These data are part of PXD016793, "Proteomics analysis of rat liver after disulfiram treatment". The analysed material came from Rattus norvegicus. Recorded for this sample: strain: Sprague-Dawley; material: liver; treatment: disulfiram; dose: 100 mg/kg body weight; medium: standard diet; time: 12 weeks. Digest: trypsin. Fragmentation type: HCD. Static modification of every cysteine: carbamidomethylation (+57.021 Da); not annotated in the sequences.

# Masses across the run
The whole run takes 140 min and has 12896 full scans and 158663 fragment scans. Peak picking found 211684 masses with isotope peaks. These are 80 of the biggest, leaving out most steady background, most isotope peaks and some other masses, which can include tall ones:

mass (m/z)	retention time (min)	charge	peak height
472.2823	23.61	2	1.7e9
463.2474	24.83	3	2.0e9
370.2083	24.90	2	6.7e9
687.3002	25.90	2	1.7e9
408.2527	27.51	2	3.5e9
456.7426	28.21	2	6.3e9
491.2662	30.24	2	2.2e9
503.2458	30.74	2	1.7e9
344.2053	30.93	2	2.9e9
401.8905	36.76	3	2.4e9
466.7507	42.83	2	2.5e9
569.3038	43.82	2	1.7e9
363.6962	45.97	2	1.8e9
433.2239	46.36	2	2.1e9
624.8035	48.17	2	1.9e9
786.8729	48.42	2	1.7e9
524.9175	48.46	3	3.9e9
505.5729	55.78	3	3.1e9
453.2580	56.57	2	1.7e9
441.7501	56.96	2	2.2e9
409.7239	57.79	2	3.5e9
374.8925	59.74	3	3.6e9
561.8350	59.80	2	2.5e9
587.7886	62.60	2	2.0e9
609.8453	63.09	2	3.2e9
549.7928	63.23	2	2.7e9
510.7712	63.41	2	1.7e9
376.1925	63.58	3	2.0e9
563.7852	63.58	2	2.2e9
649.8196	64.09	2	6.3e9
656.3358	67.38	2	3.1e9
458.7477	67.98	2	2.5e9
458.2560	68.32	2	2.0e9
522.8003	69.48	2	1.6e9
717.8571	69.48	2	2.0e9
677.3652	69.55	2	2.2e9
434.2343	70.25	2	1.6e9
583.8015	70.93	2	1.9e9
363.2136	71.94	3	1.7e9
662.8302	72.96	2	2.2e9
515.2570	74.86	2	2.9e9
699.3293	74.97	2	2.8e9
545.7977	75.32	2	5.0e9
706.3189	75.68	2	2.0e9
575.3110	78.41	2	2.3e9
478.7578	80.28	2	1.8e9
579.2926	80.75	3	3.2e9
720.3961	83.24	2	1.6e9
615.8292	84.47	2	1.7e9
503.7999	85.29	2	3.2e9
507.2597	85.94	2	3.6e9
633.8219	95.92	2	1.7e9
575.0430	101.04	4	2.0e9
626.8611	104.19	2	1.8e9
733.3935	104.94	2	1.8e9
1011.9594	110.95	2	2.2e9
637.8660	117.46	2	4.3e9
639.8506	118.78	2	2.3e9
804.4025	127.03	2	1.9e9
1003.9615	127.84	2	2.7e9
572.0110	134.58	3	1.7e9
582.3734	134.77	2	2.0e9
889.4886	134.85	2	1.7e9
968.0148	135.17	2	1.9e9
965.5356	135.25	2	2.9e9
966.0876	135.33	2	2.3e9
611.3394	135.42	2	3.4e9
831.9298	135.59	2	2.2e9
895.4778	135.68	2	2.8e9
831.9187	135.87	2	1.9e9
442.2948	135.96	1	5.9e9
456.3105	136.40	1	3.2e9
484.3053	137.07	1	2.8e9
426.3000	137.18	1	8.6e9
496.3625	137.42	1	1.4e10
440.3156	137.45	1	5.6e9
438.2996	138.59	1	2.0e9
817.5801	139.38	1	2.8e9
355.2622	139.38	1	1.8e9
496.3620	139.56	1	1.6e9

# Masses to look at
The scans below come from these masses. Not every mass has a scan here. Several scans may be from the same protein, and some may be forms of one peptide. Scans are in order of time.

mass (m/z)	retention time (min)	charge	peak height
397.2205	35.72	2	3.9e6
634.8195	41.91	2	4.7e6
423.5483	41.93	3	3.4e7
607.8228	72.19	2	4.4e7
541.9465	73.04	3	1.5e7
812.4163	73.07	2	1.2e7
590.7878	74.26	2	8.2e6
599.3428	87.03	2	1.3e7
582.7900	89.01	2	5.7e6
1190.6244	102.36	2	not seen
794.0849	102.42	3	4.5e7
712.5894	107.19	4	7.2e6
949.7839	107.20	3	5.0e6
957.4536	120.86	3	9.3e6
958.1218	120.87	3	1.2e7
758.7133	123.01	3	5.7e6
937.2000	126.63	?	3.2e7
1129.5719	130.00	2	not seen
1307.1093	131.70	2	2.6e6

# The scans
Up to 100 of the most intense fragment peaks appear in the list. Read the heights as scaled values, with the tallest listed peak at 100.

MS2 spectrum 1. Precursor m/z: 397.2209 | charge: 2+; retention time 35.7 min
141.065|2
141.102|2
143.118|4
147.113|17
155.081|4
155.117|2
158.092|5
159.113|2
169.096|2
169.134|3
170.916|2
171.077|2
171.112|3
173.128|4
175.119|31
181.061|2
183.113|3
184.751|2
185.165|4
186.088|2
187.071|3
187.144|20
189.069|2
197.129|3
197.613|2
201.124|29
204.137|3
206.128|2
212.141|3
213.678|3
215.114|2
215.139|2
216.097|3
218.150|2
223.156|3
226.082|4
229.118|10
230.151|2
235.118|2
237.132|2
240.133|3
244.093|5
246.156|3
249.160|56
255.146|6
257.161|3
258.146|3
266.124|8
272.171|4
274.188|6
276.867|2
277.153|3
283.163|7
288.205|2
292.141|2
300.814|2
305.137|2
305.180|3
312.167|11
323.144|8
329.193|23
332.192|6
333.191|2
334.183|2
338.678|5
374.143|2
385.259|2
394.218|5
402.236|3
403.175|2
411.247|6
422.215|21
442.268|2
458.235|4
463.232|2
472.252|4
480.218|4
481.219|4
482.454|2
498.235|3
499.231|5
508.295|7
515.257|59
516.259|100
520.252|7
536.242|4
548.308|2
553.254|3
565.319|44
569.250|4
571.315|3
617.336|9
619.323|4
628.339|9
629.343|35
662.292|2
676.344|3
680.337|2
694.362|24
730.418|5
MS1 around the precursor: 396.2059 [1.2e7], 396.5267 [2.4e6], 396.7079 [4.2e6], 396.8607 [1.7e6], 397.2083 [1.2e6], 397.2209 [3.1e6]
Peptide matches:
* VEGPHVR - confident, 99%
Interpreted peaks: y(1)-NH3 at 158.092, y(1) at 175.119, a(2) at 201.124, b(2) at 229.118, y(2)-NH3 at 257.161, a(3) at 258.146, y(2) at 274.188, y(5) 2+ at 283.163, int. GPH at 292.141, y(6)-H2O 2+ at 338.678, y(3)-NH3 at 394.218, y(3) at 411.247, y(4) at 508.295, b(5) at 520.252, y(5) at 565.319, b(6) at 619.323, y(6) at 694.362

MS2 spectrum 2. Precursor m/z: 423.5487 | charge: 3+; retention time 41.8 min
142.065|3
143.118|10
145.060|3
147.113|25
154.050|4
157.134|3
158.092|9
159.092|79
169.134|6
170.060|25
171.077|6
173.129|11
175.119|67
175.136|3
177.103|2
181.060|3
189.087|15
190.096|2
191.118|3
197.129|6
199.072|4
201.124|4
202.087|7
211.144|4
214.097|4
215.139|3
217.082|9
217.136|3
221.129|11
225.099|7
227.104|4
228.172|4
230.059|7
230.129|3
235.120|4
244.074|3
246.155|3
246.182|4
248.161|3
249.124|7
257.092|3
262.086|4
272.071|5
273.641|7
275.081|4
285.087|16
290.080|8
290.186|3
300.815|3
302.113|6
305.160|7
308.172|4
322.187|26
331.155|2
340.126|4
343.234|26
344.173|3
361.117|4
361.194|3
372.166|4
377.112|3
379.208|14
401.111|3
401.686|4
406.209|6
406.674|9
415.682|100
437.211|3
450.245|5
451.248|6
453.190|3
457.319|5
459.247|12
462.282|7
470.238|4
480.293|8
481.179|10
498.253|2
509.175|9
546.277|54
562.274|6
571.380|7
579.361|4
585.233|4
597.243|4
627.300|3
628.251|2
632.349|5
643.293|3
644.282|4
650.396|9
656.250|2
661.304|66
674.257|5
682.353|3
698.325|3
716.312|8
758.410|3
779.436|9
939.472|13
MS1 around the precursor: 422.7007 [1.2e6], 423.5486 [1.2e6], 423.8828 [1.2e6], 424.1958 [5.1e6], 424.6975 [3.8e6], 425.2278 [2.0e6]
Peptide matches:
* ISECEAVHPVK - probable, 90%
Interpreted peaks: y(1) at 147.113, a(2) at 173.129, b(2) at 201.124, y(2)-H2O at 228.172, y(2) at 246.182, y(5) 2+ at 290.186, y(3) at 343.234, y(4)-H2O at 462.282, y(8) 2+ at 470.238, y(4) at 480.293, y(5) at 579.361, y(6) at 650.396, y(7) at 779.436, y(8) at 939.472

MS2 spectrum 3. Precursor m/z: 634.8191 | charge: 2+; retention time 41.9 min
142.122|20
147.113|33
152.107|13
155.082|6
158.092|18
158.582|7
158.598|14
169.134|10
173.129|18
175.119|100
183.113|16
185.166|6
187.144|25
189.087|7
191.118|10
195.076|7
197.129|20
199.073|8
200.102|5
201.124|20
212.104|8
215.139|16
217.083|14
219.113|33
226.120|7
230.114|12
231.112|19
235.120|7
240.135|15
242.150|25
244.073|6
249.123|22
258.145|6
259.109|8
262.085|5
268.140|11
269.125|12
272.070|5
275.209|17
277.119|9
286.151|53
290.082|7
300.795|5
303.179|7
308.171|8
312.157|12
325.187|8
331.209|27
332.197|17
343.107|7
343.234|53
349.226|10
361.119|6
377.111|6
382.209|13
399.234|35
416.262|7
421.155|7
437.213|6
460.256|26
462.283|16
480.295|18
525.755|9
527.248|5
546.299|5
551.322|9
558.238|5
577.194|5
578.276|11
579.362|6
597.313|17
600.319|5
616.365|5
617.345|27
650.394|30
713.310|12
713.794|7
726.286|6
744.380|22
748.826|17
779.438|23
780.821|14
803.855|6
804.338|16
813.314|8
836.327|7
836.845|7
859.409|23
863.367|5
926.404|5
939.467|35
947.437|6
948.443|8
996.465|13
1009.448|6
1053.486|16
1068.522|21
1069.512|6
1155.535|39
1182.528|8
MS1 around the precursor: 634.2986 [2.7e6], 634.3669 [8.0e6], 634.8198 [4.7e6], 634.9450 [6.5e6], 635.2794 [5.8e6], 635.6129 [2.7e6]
The same neutral mass as scan 2, in a different charge state and at about the same time. Recurring here: scan 2's b(2), y(1), y(3), y(4), y(5), y(6), y(7) and y(8).
Peptide matches:
* ISECEAVHPVK - confident, 99%
Interpreted peaks: y(1) at 147.113, a(2) at 173.129, b(2)-H2O at 183.113, b(2) at 201.124, int. AVH at 308.171, b(3)-H2O at 312.157, int. CEA-H2O at 343.107, y(3) at 343.234, int. CEA at 361.119, int. SEC at 377.111, int. EAVH at 437.213, y(4)-H2O at 462.283, y(4) at 480.295, y(9)-H2O 2+ at 525.755, y(10) 2+ at 578.276, y(5) at 579.362, y(6) at 650.394, y(7) at 779.438, b(8) at 926.404, y(8) at 939.467, y(9) at 1068.522, y(10) at 1155.535
Apparently also in the isolation window: LTQACM(ox)EGHDFHEGVR, 3+, precursor 634.95. Ions: y(1) at 175.119, b(2) at 215.139, y(3) at 331.209, y(5) at 597.313, y(6) at 744.380, y(7) at 859.409, y(8) at 996.465, y(9) at 1053.486, y(10) at 1182.528

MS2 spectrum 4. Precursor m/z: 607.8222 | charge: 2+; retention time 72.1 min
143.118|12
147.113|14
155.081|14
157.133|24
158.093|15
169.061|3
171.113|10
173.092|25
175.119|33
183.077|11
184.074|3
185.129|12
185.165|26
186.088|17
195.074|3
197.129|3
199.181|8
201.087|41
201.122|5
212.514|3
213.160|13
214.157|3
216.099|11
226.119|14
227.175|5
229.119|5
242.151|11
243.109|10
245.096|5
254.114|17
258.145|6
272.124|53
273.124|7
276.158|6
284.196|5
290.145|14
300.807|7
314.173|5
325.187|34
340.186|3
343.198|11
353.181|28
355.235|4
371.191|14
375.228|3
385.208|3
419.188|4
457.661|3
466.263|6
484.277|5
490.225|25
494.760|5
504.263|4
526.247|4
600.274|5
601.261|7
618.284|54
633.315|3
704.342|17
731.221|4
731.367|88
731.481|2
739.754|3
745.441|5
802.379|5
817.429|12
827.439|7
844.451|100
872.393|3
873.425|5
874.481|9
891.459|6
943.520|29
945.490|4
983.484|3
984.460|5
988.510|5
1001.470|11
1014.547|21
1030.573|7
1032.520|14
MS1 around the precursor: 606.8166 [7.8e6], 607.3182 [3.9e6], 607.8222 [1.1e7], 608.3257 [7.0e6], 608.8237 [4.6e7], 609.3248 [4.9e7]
Peptide matches:
* EAAVLLQAEDR - confident, 99%
Interpreted peaks: int. AV-CO at 143.118, y(1)-NH3 at 158.093, int. AV at 171.113, a(2) at 173.092, y(1) at 175.119, b(2)-H2O at 183.077, int. VL-CO at 185.165, int. LL-CO at 199.181, b(2) at 201.087, int. VL at 213.160, int. LL at 227.175, int. LQ at 242.151, b(3)-H2O at 254.114, b(3) at 272.124, int. AVL at 284.196, y(2) at 290.145, a(4) at 343.198, b(4)-H2O at 353.181, int. LLQ at 355.235, b(4) at 371.191, y(3) at 419.188, b(5)-H2O at 466.263, b(5) at 484.277, y(4) at 490.225, y(5)-H2O at 600.274, y(5)-NH3 at 601.261, y(5) at 618.284, y(6) at 731.367, y(7) at 844.451, y(8) at 943.520

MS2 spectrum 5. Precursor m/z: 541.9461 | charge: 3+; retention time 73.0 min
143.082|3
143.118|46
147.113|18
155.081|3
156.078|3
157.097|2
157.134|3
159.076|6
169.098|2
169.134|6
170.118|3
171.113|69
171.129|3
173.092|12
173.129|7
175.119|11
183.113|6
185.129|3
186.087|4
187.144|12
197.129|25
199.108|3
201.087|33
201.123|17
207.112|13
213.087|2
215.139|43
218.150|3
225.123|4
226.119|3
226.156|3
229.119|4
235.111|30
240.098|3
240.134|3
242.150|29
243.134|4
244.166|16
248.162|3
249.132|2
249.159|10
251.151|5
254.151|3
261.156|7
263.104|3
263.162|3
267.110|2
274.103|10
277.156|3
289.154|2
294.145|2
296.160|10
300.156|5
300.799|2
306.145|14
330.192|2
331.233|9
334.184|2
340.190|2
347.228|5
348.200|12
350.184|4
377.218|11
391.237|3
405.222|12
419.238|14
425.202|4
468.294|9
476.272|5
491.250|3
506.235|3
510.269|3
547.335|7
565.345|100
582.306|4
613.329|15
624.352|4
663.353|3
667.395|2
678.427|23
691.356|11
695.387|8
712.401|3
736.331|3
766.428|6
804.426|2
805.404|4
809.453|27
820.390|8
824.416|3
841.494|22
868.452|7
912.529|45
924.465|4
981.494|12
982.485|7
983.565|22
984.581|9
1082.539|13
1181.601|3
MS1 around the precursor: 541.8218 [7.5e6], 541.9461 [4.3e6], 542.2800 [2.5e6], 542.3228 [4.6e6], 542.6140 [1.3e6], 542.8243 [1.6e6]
Peptide matches:
* EIAEVTGDPVHESLK - confident, 99%
Interpreted peaks: y(1) at 147.113, a(2) at 215.139, b(2)-H2O at 225.123, b(2) at 243.134, b(3)-H2O at 296.160, y(3) at 347.228, y(7) 2+ at 405.222, b(4)-H2O at 425.202, y(4) at 476.272, y(9) 2+ at 491.250, y(11)-H2O 2+ at 582.306, y(5) at 613.329, y(13) 2+ at 691.356, y(6) at 712.401, y(7) at 809.453, y(8) at 924.465, y(9) at 981.494, y(10) at 1082.539, y(11) at 1181.601
Apparently also in the isolation window: VAAYIPHLAK, 2+, precursor 541.82. Ions: b(2) at 171.113, y(2) at 218.150, b(3) at 242.150, y(3) at 331.233, y(4) at 468.294, y(5) at 565.345, y(6) at 678.427, y(7) at 841.494, y(8) at 912.529, y(9) at 983.565

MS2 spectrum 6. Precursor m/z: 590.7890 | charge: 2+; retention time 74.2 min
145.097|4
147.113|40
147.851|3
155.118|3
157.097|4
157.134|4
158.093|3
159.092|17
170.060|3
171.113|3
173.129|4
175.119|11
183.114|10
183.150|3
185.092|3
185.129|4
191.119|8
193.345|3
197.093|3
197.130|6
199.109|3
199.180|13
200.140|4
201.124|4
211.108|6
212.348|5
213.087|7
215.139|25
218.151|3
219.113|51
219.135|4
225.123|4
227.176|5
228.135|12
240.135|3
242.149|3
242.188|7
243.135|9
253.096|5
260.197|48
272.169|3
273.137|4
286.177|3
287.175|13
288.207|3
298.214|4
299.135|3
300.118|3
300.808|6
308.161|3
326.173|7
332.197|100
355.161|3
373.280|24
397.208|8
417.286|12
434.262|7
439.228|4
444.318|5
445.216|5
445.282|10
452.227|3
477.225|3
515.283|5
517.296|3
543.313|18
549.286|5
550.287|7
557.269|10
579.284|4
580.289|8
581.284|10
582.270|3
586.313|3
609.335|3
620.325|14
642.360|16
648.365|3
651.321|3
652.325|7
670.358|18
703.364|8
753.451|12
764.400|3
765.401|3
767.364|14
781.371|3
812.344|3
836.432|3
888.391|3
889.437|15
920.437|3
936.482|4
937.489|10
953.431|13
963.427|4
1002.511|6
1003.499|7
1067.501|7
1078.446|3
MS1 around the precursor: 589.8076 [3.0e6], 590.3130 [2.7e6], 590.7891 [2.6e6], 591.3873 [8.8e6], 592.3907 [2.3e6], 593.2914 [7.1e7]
Peptide matches:
* INWM(ox)ADSSLK - confident, 99%
Interpreted peaks: y(1) at 147.113, imm. W at 159.092, a(2) at 200.140, b(2)-NH3 at 211.108, b(2) at 228.135, y(2)-H2O at 242.188, y(2) at 260.197, y(4) at 434.262, y(8) 2+ at 477.225, y(5) at 549.286, precursor-NH3 2+ at 582.270, y(6) at 620.325, y(7)-CH4SO at 703.364, y(7) at 767.364, y(8)-CH4SO at 889.437, y(8) at 953.431

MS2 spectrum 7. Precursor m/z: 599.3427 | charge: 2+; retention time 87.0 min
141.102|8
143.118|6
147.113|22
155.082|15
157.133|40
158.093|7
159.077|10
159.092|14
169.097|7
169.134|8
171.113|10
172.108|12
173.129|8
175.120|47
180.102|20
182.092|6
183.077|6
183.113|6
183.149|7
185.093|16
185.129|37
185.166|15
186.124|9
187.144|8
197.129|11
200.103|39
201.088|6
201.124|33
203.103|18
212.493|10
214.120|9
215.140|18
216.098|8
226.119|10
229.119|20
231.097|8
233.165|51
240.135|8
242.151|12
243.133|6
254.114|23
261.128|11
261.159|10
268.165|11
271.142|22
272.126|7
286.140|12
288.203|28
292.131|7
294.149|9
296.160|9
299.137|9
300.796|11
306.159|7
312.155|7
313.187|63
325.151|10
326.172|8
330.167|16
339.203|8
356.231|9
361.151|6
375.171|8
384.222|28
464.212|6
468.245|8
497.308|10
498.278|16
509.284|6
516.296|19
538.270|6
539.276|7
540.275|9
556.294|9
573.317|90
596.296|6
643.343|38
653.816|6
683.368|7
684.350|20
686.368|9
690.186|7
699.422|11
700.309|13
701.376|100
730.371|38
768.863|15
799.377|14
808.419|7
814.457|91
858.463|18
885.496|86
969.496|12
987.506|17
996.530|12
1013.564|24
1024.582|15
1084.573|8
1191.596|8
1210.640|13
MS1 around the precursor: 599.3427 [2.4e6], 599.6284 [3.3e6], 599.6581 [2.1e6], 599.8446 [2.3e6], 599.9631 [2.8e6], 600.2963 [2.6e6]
Peptide matches:
* LAQALQGPLMR - confident, 99%
Interpreted peaks: int. GP at 155.082, a(2) at 157.133, y(1)-NH3 at 158.093, int. AQ-CO at 172.108, y(1) at 175.120, b(2) at 185.129, int. AQ at 200.103, int. LQ at 242.151, int. GPL at 268.165, int. AQA at 271.142, b(3)-NH3 at 296.160, y(2) at 306.159, b(3) at 313.187, a(4) at 356.231, b(4) at 384.222, b(5) at 497.308, y(4) at 516.296, y(5)-NH3 at 556.294, y(5) at 573.317, y(6)-NH3 at 684.350, y(6) at 701.376, y(7) at 814.457, y(8) at 885.496, y(9)-NH3 at 996.530, y(9) at 1013.564

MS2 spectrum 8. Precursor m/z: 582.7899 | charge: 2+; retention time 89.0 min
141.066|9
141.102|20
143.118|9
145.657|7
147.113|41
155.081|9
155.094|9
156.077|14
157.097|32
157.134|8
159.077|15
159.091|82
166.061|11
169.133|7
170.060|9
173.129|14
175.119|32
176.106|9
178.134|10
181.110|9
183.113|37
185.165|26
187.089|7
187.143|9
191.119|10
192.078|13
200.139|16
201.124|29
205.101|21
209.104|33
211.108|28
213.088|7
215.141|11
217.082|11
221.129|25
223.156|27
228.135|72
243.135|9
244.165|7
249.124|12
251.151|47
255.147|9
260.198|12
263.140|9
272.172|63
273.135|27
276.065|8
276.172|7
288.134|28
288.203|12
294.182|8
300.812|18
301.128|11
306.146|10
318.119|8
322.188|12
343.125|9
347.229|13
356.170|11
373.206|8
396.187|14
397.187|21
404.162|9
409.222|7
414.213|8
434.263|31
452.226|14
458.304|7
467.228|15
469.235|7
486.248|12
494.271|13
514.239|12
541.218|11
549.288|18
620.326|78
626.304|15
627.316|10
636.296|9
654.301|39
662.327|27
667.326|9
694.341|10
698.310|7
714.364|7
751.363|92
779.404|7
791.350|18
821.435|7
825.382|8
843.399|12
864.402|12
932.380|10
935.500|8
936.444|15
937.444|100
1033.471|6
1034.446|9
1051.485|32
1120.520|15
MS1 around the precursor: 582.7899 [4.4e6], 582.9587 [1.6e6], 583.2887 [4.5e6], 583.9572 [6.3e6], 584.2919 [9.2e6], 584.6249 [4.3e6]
Compared with scan 6, the neutral mass is about 16.00 Da lighter. Recurring here: that scan's b(2), y(1), y(2), y(4), y(5) and y(6). Moved by the same mass: that scan's y(7) to 751.363, y(8) to 937.444.
Peptide matches:
* INWMADSSLK - confident, 99%
Interpreted peaks: y(1) at 147.113, imm. W at 159.091, a(2) at 200.139, b(2)-NH3 at 211.108, b(2) at 228.135, y(2) at 260.198, y(3) at 347.229, b(3)-NH3 at 397.187, b(3) at 414.213, y(4) at 434.263, y(5) at 549.288, y(6) at 620.326, y(7) at 751.363, y(8) at 937.444, y(9)-H2O at 1033.471, y(9) at 1051.485

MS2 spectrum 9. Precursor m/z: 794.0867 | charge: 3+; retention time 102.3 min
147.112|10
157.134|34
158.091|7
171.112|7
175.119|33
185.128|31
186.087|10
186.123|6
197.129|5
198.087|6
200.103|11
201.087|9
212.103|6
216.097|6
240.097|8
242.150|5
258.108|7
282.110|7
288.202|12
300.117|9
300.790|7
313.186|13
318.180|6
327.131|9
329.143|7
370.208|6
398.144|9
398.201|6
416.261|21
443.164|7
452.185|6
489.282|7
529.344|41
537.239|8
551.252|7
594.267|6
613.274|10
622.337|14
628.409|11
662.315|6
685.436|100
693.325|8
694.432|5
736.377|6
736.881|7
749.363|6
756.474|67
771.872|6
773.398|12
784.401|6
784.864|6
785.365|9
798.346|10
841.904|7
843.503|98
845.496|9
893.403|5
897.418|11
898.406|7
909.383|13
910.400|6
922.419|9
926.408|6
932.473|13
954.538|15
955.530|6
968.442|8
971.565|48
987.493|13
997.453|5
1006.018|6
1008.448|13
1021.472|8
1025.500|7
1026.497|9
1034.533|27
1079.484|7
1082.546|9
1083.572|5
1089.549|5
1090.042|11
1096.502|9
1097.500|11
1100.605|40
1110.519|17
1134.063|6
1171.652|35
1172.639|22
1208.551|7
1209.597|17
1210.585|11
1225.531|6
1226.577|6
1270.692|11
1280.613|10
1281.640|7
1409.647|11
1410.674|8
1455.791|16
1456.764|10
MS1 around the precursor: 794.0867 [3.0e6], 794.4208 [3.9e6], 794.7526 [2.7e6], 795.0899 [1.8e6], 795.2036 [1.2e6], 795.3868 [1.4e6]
Peptide matches:
* LAQGFGVDHGQVAEQSAGVLQLR - confident, 99%
Interpreted peaks: a(2) at 157.134, y(1)-NH3 at 158.091, int. VA at 171.112, y(1) at 175.119, b(2) at 185.128, int. QG at 186.087, int. QS-H2O at 198.087, int. AQ at 200.103, int. AE at 201.087, int. QS at 216.097, int. EQ-H2O at 240.097, int. LQ at 242.150, int. EQ at 258.108, y(2) at 288.202, b(3) at 313.186, int. AEQ at 329.143, b(4) at 370.208, y(3) at 416.261, y(4) at 529.344, y(5) at 628.409, y(6) at 685.436, y(7) at 756.474, y(8) at 843.503, y(18) 2+ at 932.473, y(9)-NH3 at 954.538, y(9) at 971.565, y(19) 2+ at 1006.018, y(20) 2+ at 1034.533, y(10)-NH3 at 1083.572, y(21)-H2O 2+ at 1089.549, y(21)-NH3 2+ at 1090.042, y(10) at 1100.605, b(11) at 1110.519, y(22) 2+ at 1134.063, y(11) at 1171.652, b(12) at 1209.597, y(12) at 1270.692, b(13) at 1280.613, y(14) at 1455.791

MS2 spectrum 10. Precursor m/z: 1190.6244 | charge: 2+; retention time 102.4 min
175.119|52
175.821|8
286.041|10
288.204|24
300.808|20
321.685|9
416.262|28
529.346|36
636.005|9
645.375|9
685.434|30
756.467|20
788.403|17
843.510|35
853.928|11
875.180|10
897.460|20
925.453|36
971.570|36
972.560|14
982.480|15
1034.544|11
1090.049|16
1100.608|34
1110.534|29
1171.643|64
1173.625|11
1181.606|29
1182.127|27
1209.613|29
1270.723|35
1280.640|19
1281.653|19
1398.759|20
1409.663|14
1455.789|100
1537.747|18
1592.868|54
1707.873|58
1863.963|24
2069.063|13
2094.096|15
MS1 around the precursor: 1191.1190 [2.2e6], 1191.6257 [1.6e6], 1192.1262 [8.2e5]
The same neutral mass as scan 9, at another charge and at about the same time. The peaks in common include scan 9's y(6), y(7), y(8), y(9), y(10), y(11), y(14) and y(20) 2+.
Peptide matches:
* LAQGFGVDHGQVAEQSAGVLQLR - confident, 99%
Interpreted peaks: y(1) at 175.119, y(2) at 288.204, y(3) at 416.262, y(4) at 529.346, y(6) at 685.434, y(7) at 756.467, b(8) at 788.403, y(8) at 843.510, a(9) at 897.460, b(9) at 925.453, y(9) at 971.570, b(10) at 982.480, y(20) 2+ at 1034.544, y(21)-NH3 2+ at 1090.049, y(10) at 1100.608, b(11) at 1110.534, y(11) at 1171.643, precursor-H2O 2+ at 1181.606, precursor-NH3 2+ at 1182.127, b(12) at 1209.613, y(12) at 1270.723, b(13) at 1280.640, b(13) isotope at 1281.653, y(13) at 1398.759, b(14) at 1409.663, y(14) at 1455.789, b(15) at 1537.747, y(15) at 1592.868, y(16) at 1707.873, y(18) at 1863.963

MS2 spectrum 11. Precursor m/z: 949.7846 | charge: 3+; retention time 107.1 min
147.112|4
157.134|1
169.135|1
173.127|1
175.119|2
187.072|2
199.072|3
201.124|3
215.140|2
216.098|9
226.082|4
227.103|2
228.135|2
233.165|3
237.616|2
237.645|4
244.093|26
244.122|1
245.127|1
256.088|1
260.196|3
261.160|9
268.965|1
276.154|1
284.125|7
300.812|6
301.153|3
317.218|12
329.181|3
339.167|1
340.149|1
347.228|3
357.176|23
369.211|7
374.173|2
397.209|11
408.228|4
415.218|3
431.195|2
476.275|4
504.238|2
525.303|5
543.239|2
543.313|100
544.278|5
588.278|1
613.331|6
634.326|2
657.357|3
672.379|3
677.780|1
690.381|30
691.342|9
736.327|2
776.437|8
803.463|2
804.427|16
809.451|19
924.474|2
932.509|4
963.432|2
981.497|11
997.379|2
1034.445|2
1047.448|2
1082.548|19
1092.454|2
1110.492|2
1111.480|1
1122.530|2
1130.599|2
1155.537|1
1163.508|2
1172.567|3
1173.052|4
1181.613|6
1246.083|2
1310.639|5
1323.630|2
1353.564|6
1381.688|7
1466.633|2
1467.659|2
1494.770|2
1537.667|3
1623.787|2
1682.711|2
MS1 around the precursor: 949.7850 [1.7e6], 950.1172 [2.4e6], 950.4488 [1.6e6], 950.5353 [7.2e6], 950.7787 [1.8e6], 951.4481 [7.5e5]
Against scan 5, the neutral mass is about 1223.52 Da heavier. Recurring here: that scan's y(4), y(5), y(7), y(8), y(9), y(10), y(11) and y(13) 2+. Moved by the same mass: scan 5's b(2) to 1466.633 (b(12) here).
Peptide matches:
* NELFTDSECKEIAEVTGDPVHESLK - confident, 99%
Interpreted peaks: y(1) at 147.112, a(2) at 216.098, b(2)-H2O at 226.082, b(2) at 244.093, y(2) at 260.196, a(3) at 329.181, b(3)-H2O at 339.167, b(3)-NH3 at 340.149, y(3) at 347.228, b(3) at 357.176, y(4) at 476.275, b(4) at 504.238, y(5) at 613.331, y(13) 2+ at 691.342, y(7) at 809.451, y(8) at 924.474, y(9) at 981.497, y(10) at 1082.548, y(21) 2+ at 1172.567, y(11) at 1181.613, y(22) 2+ at 1246.083, y(12) at 1310.639, b(11) at 1353.564, y(13) at 1381.688, b(12) at 1466.633, y(14) at 1494.770, b(13) at 1537.667

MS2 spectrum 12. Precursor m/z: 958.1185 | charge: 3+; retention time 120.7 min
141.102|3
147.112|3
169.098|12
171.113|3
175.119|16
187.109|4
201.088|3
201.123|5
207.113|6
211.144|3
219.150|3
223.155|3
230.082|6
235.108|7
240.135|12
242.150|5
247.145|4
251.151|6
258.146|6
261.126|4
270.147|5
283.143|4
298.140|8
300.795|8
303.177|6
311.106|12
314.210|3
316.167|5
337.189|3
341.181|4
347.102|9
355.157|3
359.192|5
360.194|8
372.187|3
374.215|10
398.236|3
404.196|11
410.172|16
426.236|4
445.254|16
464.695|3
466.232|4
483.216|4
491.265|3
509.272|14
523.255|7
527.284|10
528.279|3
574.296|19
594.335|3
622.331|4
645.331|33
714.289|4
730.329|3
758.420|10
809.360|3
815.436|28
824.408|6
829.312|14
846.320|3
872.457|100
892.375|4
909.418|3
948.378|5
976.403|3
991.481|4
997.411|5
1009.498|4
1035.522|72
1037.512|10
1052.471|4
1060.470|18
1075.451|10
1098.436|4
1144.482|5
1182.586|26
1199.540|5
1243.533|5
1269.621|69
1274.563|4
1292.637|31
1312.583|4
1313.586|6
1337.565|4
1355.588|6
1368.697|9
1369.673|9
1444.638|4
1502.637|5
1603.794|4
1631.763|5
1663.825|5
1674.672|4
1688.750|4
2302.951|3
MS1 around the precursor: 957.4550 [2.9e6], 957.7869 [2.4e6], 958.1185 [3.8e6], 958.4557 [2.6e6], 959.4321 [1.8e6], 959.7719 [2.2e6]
Peptide matches:
* EKTPAPAEGQCADFVSFYGGLAEAAQR selected as M+2 - confident, 99%
Interpreted peaks: int. PA-CO at 141.102, int. PA at 169.098, int. GL at 171.113, y(1) at 175.119, int. VS at 187.109, int. AE at 201.088, int. SF-CO at 207.113, int. FV-CO at 219.150, int. SF at 235.108, b(2)-H2O at 240.135, int. GLA at 242.150, int. FV at 247.145, b(2) at 258.146, int. TPA at 270.147, int. PAE at 298.140, y(2) at 303.177, int. PAPA at 337.189, b(3)-H2O at 341.181, int. CAD at 347.102, b(3) at 359.192, y(3) at 374.215, b(8)-NH3 2+ at 404.196, y(4) at 445.254, int. PAPAE at 466.232, b(5)-H2O at 509.272, int. PAPAEG at 523.255, b(5) at 527.284, y(5) at 574.296, y(6) at 645.331, y(7) at 758.420, y(8) at 815.436, b(8) at 824.408, y(9) at 872.457, b(17)-H2O 2+ at 909.418, b(10)-H2O at 991.481, b(10) at 1009.498, y(10) at 1035.522, y(11) at 1182.586, y(23)-NH3 2+ at 1199.540, y(12) at 1269.621, b(13)-H2O at 1337.565, b(13) at 1355.588, y(13) at 1368.697, b(14) at 1502.637, b(16) at 1688.750

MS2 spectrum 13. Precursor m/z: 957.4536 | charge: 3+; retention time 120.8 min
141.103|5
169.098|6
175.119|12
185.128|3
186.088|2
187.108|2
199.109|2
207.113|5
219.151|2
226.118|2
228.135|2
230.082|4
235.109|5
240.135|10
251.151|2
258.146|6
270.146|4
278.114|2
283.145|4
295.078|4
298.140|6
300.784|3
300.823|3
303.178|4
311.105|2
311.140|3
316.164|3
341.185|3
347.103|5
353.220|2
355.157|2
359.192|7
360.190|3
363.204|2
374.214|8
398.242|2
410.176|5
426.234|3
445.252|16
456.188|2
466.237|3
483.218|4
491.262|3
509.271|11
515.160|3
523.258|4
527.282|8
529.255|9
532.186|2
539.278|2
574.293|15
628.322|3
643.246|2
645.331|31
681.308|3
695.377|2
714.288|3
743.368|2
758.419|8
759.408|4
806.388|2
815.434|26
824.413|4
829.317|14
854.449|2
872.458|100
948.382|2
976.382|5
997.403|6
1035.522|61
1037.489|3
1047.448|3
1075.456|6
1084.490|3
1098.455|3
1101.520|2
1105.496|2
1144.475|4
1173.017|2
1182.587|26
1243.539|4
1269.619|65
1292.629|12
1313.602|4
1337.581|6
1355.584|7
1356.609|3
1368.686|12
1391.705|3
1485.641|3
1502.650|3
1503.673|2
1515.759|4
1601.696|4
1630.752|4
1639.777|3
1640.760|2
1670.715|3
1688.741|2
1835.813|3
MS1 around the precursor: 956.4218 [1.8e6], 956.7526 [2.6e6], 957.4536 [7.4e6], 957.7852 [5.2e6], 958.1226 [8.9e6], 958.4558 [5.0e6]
Peptide matches:
* EKTPAPAEGQCADFVSFYGGLAEAAQR - confident, 99%
Interpreted peaks: int. PA-CO at 141.103, int. PA at 169.098, y(1) at 175.119, int. LA at 185.128, int. GQ at 186.088, int. VS at 187.108, int. TP at 199.109, int. SF-CO at 207.113, int. GGL at 228.135, int. SF at 235.109, b(2)-H2O at 240.135, b(2) at 258.146, int. TPA at 270.146, int. YGG at 278.114, int. FY-CO at 283.145, int. PAE at 298.140, y(2) at 303.178, int. FY at 311.140, b(3)-H2O at 341.185, int. CAD at 347.103, b(3) at 359.192, y(3) at 374.214, int. KTPA at 398.242, y(4) at 445.252, int. PAEGQ at 483.218, b(5)-H2O at 509.271, b(5) at 527.282, y(5) at 574.293, int. PAEGQC at 643.246, y(6) at 645.331, b(7) at 695.377, y(7) at 758.419, y(8) at 815.434, b(8) at 824.413, y(9)-H2O at 854.449, y(9) at 872.458, y(10) at 1035.522, y(11) at 1182.587, y(12) at 1269.619, b(13)-H2O at 1337.581, b(13) at 1355.584, y(13) at 1368.686, b(14)-NH3 at 1485.641, b(14) at 1502.650, y(14) at 1515.759, b(16) at 1688.741, b(17) at 1835.813

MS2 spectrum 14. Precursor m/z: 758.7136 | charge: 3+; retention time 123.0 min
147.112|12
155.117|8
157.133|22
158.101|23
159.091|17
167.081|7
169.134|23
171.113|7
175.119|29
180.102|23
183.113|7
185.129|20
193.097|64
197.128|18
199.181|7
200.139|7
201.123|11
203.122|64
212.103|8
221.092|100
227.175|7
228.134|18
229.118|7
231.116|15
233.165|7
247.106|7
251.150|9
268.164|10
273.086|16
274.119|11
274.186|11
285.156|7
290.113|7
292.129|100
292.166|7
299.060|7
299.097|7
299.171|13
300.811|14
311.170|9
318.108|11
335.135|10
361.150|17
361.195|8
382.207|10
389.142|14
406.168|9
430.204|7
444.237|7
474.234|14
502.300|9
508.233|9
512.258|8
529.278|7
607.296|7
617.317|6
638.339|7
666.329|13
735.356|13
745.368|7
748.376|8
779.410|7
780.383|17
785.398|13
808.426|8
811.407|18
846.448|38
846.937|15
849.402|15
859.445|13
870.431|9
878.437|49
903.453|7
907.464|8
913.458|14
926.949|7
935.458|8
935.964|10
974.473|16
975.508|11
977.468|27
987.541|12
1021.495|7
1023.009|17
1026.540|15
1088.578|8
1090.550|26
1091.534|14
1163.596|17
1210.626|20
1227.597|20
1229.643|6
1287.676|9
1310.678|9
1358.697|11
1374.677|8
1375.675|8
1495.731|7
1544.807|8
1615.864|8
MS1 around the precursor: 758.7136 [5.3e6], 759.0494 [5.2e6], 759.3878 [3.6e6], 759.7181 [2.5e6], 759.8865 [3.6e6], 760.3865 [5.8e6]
Peptide matches:
* GYALNPVANFHLQNGAVM(ox)WR - confident, 99%
Interpreted peaks: imm. W at 159.091, y(1) at 175.119, a(2) at 193.097, b(2) at 221.092, int. GAV at 228.134, int. PVA at 268.164, b(3)-H2O at 274.119, int. VAN at 285.156, b(3) at 292.129, int. ALN at 299.171, int. NPV at 311.170, y(2) at 361.195, int. NPVA at 382.207, y(3)-CH4SO at 444.237, y(3) at 508.233, int. NFHL at 512.258, int. PVANF at 529.278, y(4) at 607.296, y(6) at 735.356, y(13)-CH4SO 2+ at 748.376, y(13) 2+ at 780.383, y(7)-CH4SO at 785.398, y(7) at 849.402, y(15) 2+ at 878.437, y(8)-CH4SO at 913.458, y(16)-NH3 2+ at 926.949, y(16) 2+ at 935.458, y(16) 2+ isotope at 935.964, y(8) at 977.468, y(9)-CH4SO at 1026.540, y(9) at 1090.550, y(10) at 1227.597, y(11)-CH4SO at 1310.678, y(11) at 1374.677, y(11) isotope at 1375.675

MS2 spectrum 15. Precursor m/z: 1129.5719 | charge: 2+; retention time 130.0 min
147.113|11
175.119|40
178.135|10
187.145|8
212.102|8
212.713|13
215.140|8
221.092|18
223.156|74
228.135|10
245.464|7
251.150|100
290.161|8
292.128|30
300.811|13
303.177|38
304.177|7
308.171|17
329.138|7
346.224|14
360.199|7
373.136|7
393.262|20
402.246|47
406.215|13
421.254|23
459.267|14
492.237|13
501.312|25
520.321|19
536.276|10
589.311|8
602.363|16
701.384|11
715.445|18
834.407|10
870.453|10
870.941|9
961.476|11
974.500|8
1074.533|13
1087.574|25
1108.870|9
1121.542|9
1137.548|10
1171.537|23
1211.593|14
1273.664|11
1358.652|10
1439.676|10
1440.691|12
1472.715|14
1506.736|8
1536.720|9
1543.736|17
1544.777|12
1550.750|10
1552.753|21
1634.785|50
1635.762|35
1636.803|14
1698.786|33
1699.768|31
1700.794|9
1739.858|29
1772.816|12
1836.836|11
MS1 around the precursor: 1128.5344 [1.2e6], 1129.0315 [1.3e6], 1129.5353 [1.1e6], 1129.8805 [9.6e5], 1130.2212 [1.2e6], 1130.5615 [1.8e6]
Against scan 14, the neutral mass is about 15.99 Da lighter. Shared peaks include that scan's b(2), b(3) and y(1). Moved by the same mass, divided by the ion's charge: that scan's y(3) to 492.237, y(8) to 961.476, y(10) to 1211.593, y(15) 2+ to 870.453.
Peptide matches:
* GYALNPVANFHLQNGAVMWR - confident, 99%
Interpreted peaks: y(1) at 175.119, b(2) at 221.092, b(3) at 292.128, y(3) at 492.237, b(16) 2+ at 834.407, y(15) 2+ at 870.453, y(8) at 961.476, y(9) at 1074.533, y(10) at 1211.593, y(11) at 1358.652, y(12) at 1472.715, y(13) at 1543.736, y(15) at 1739.858

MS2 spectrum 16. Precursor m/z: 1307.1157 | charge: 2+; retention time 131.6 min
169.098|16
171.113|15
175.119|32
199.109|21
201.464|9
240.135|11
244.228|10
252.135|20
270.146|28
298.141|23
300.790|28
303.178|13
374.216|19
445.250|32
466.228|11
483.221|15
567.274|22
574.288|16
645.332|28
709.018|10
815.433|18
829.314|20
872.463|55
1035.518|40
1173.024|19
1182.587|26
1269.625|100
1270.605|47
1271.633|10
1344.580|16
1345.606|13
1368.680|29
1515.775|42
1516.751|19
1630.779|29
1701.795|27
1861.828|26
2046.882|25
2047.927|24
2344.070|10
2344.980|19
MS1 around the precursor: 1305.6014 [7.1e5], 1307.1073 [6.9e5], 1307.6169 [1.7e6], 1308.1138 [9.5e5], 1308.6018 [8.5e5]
Against scan 13, the neutral mass is about 257.12 Da lighter. Shared peaks include scan 13's y(6), y(8), y(9), y(10), y(11), y(12), y(13) and y(14).
Peptide matches:
* TPAPAEGQCADFVSFYGGLAEAAQR - probable, 90%
Interpreted peaks: int. PA at 169.098, a(2) at 171.113, y(1) at 175.119, b(2) at 199.109, int. APA at 240.135, b(3)-H2O at 252.135, b(3) at 270.146, int. PAE at 298.141, y(2) at 303.178, y(3) at 374.216, y(4) at 445.250, int. PAPAE at 466.228, int. PAEGQ at 483.221, b(6) at 567.274, y(5) at 574.288, y(6) at 645.332, y(8) at 815.433, y(9) at 872.463, y(10) at 1035.518, y(11) at 1182.587, y(12) at 1269.625, b(13) at 1344.580, y(13) at 1368.680, y(14) at 1515.775, y(15) at 1630.779, y(16) at 1701.795, y(17) at 1861.828, y(22) at 2344.070

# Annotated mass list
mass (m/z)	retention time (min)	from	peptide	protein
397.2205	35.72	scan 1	VEGPHVR	Mlycd
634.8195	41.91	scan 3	ISECEAVHPVK	Mlycd
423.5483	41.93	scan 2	ISECEAVHPVK	Mlycd
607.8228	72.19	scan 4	EAAVLLQAEDR	Mlycd
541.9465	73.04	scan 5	EIAEVTGDPVHESLK	Mlycd
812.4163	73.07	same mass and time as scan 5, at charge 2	EIAEVTGDPVHESLK	Mlycd
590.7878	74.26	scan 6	INWM(ox)ADSSLK	Mlycd
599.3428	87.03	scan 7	LAQALQGPLMR	Mlycd
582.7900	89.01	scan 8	INWMADSSLK	Mlycd
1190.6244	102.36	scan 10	LAQGFGVDHGQVAEQSAGVLQLR	Mlycd
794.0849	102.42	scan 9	LAQGFGVDHGQVAEQSAGVLQLR	Mlycd
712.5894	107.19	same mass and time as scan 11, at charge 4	NELFTDSECKEIAEVTGDPVHESLK	Mlycd
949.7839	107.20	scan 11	NELFTDSECKEIAEVTGDPVHESLK	Mlycd
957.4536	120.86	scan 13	EKTPAPAEGQCADFVSFYGGLAEAAQR	Mlycd
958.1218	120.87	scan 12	EKTPAPAEGQCADFVSFYGGLAEAAQR selected as M+2	Mlycd
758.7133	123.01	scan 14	GYALNPVANFHLQNGAVM(ox)WR	Mlycd
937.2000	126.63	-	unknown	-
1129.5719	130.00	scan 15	GYALNPVANFHLQNGAVMWR	Mlycd
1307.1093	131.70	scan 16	TPAPAEGQCADFVSFYGGLAEAAQR	Mlycd

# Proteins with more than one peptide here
- Scans 1, 2, 3, 4, 5, 6, 7, 8, 9, 10, 11, 12, 13, 14, 15 and 16: 11 peptides of Malonyl-CoA decarboxylase, mitochondrial (Mlycd, Q920F5). These scans cover residues 57-83, 90-112, 117-127, 169-175, 211-221, 351-375, 389-399 and 412-441 of its 492 residues.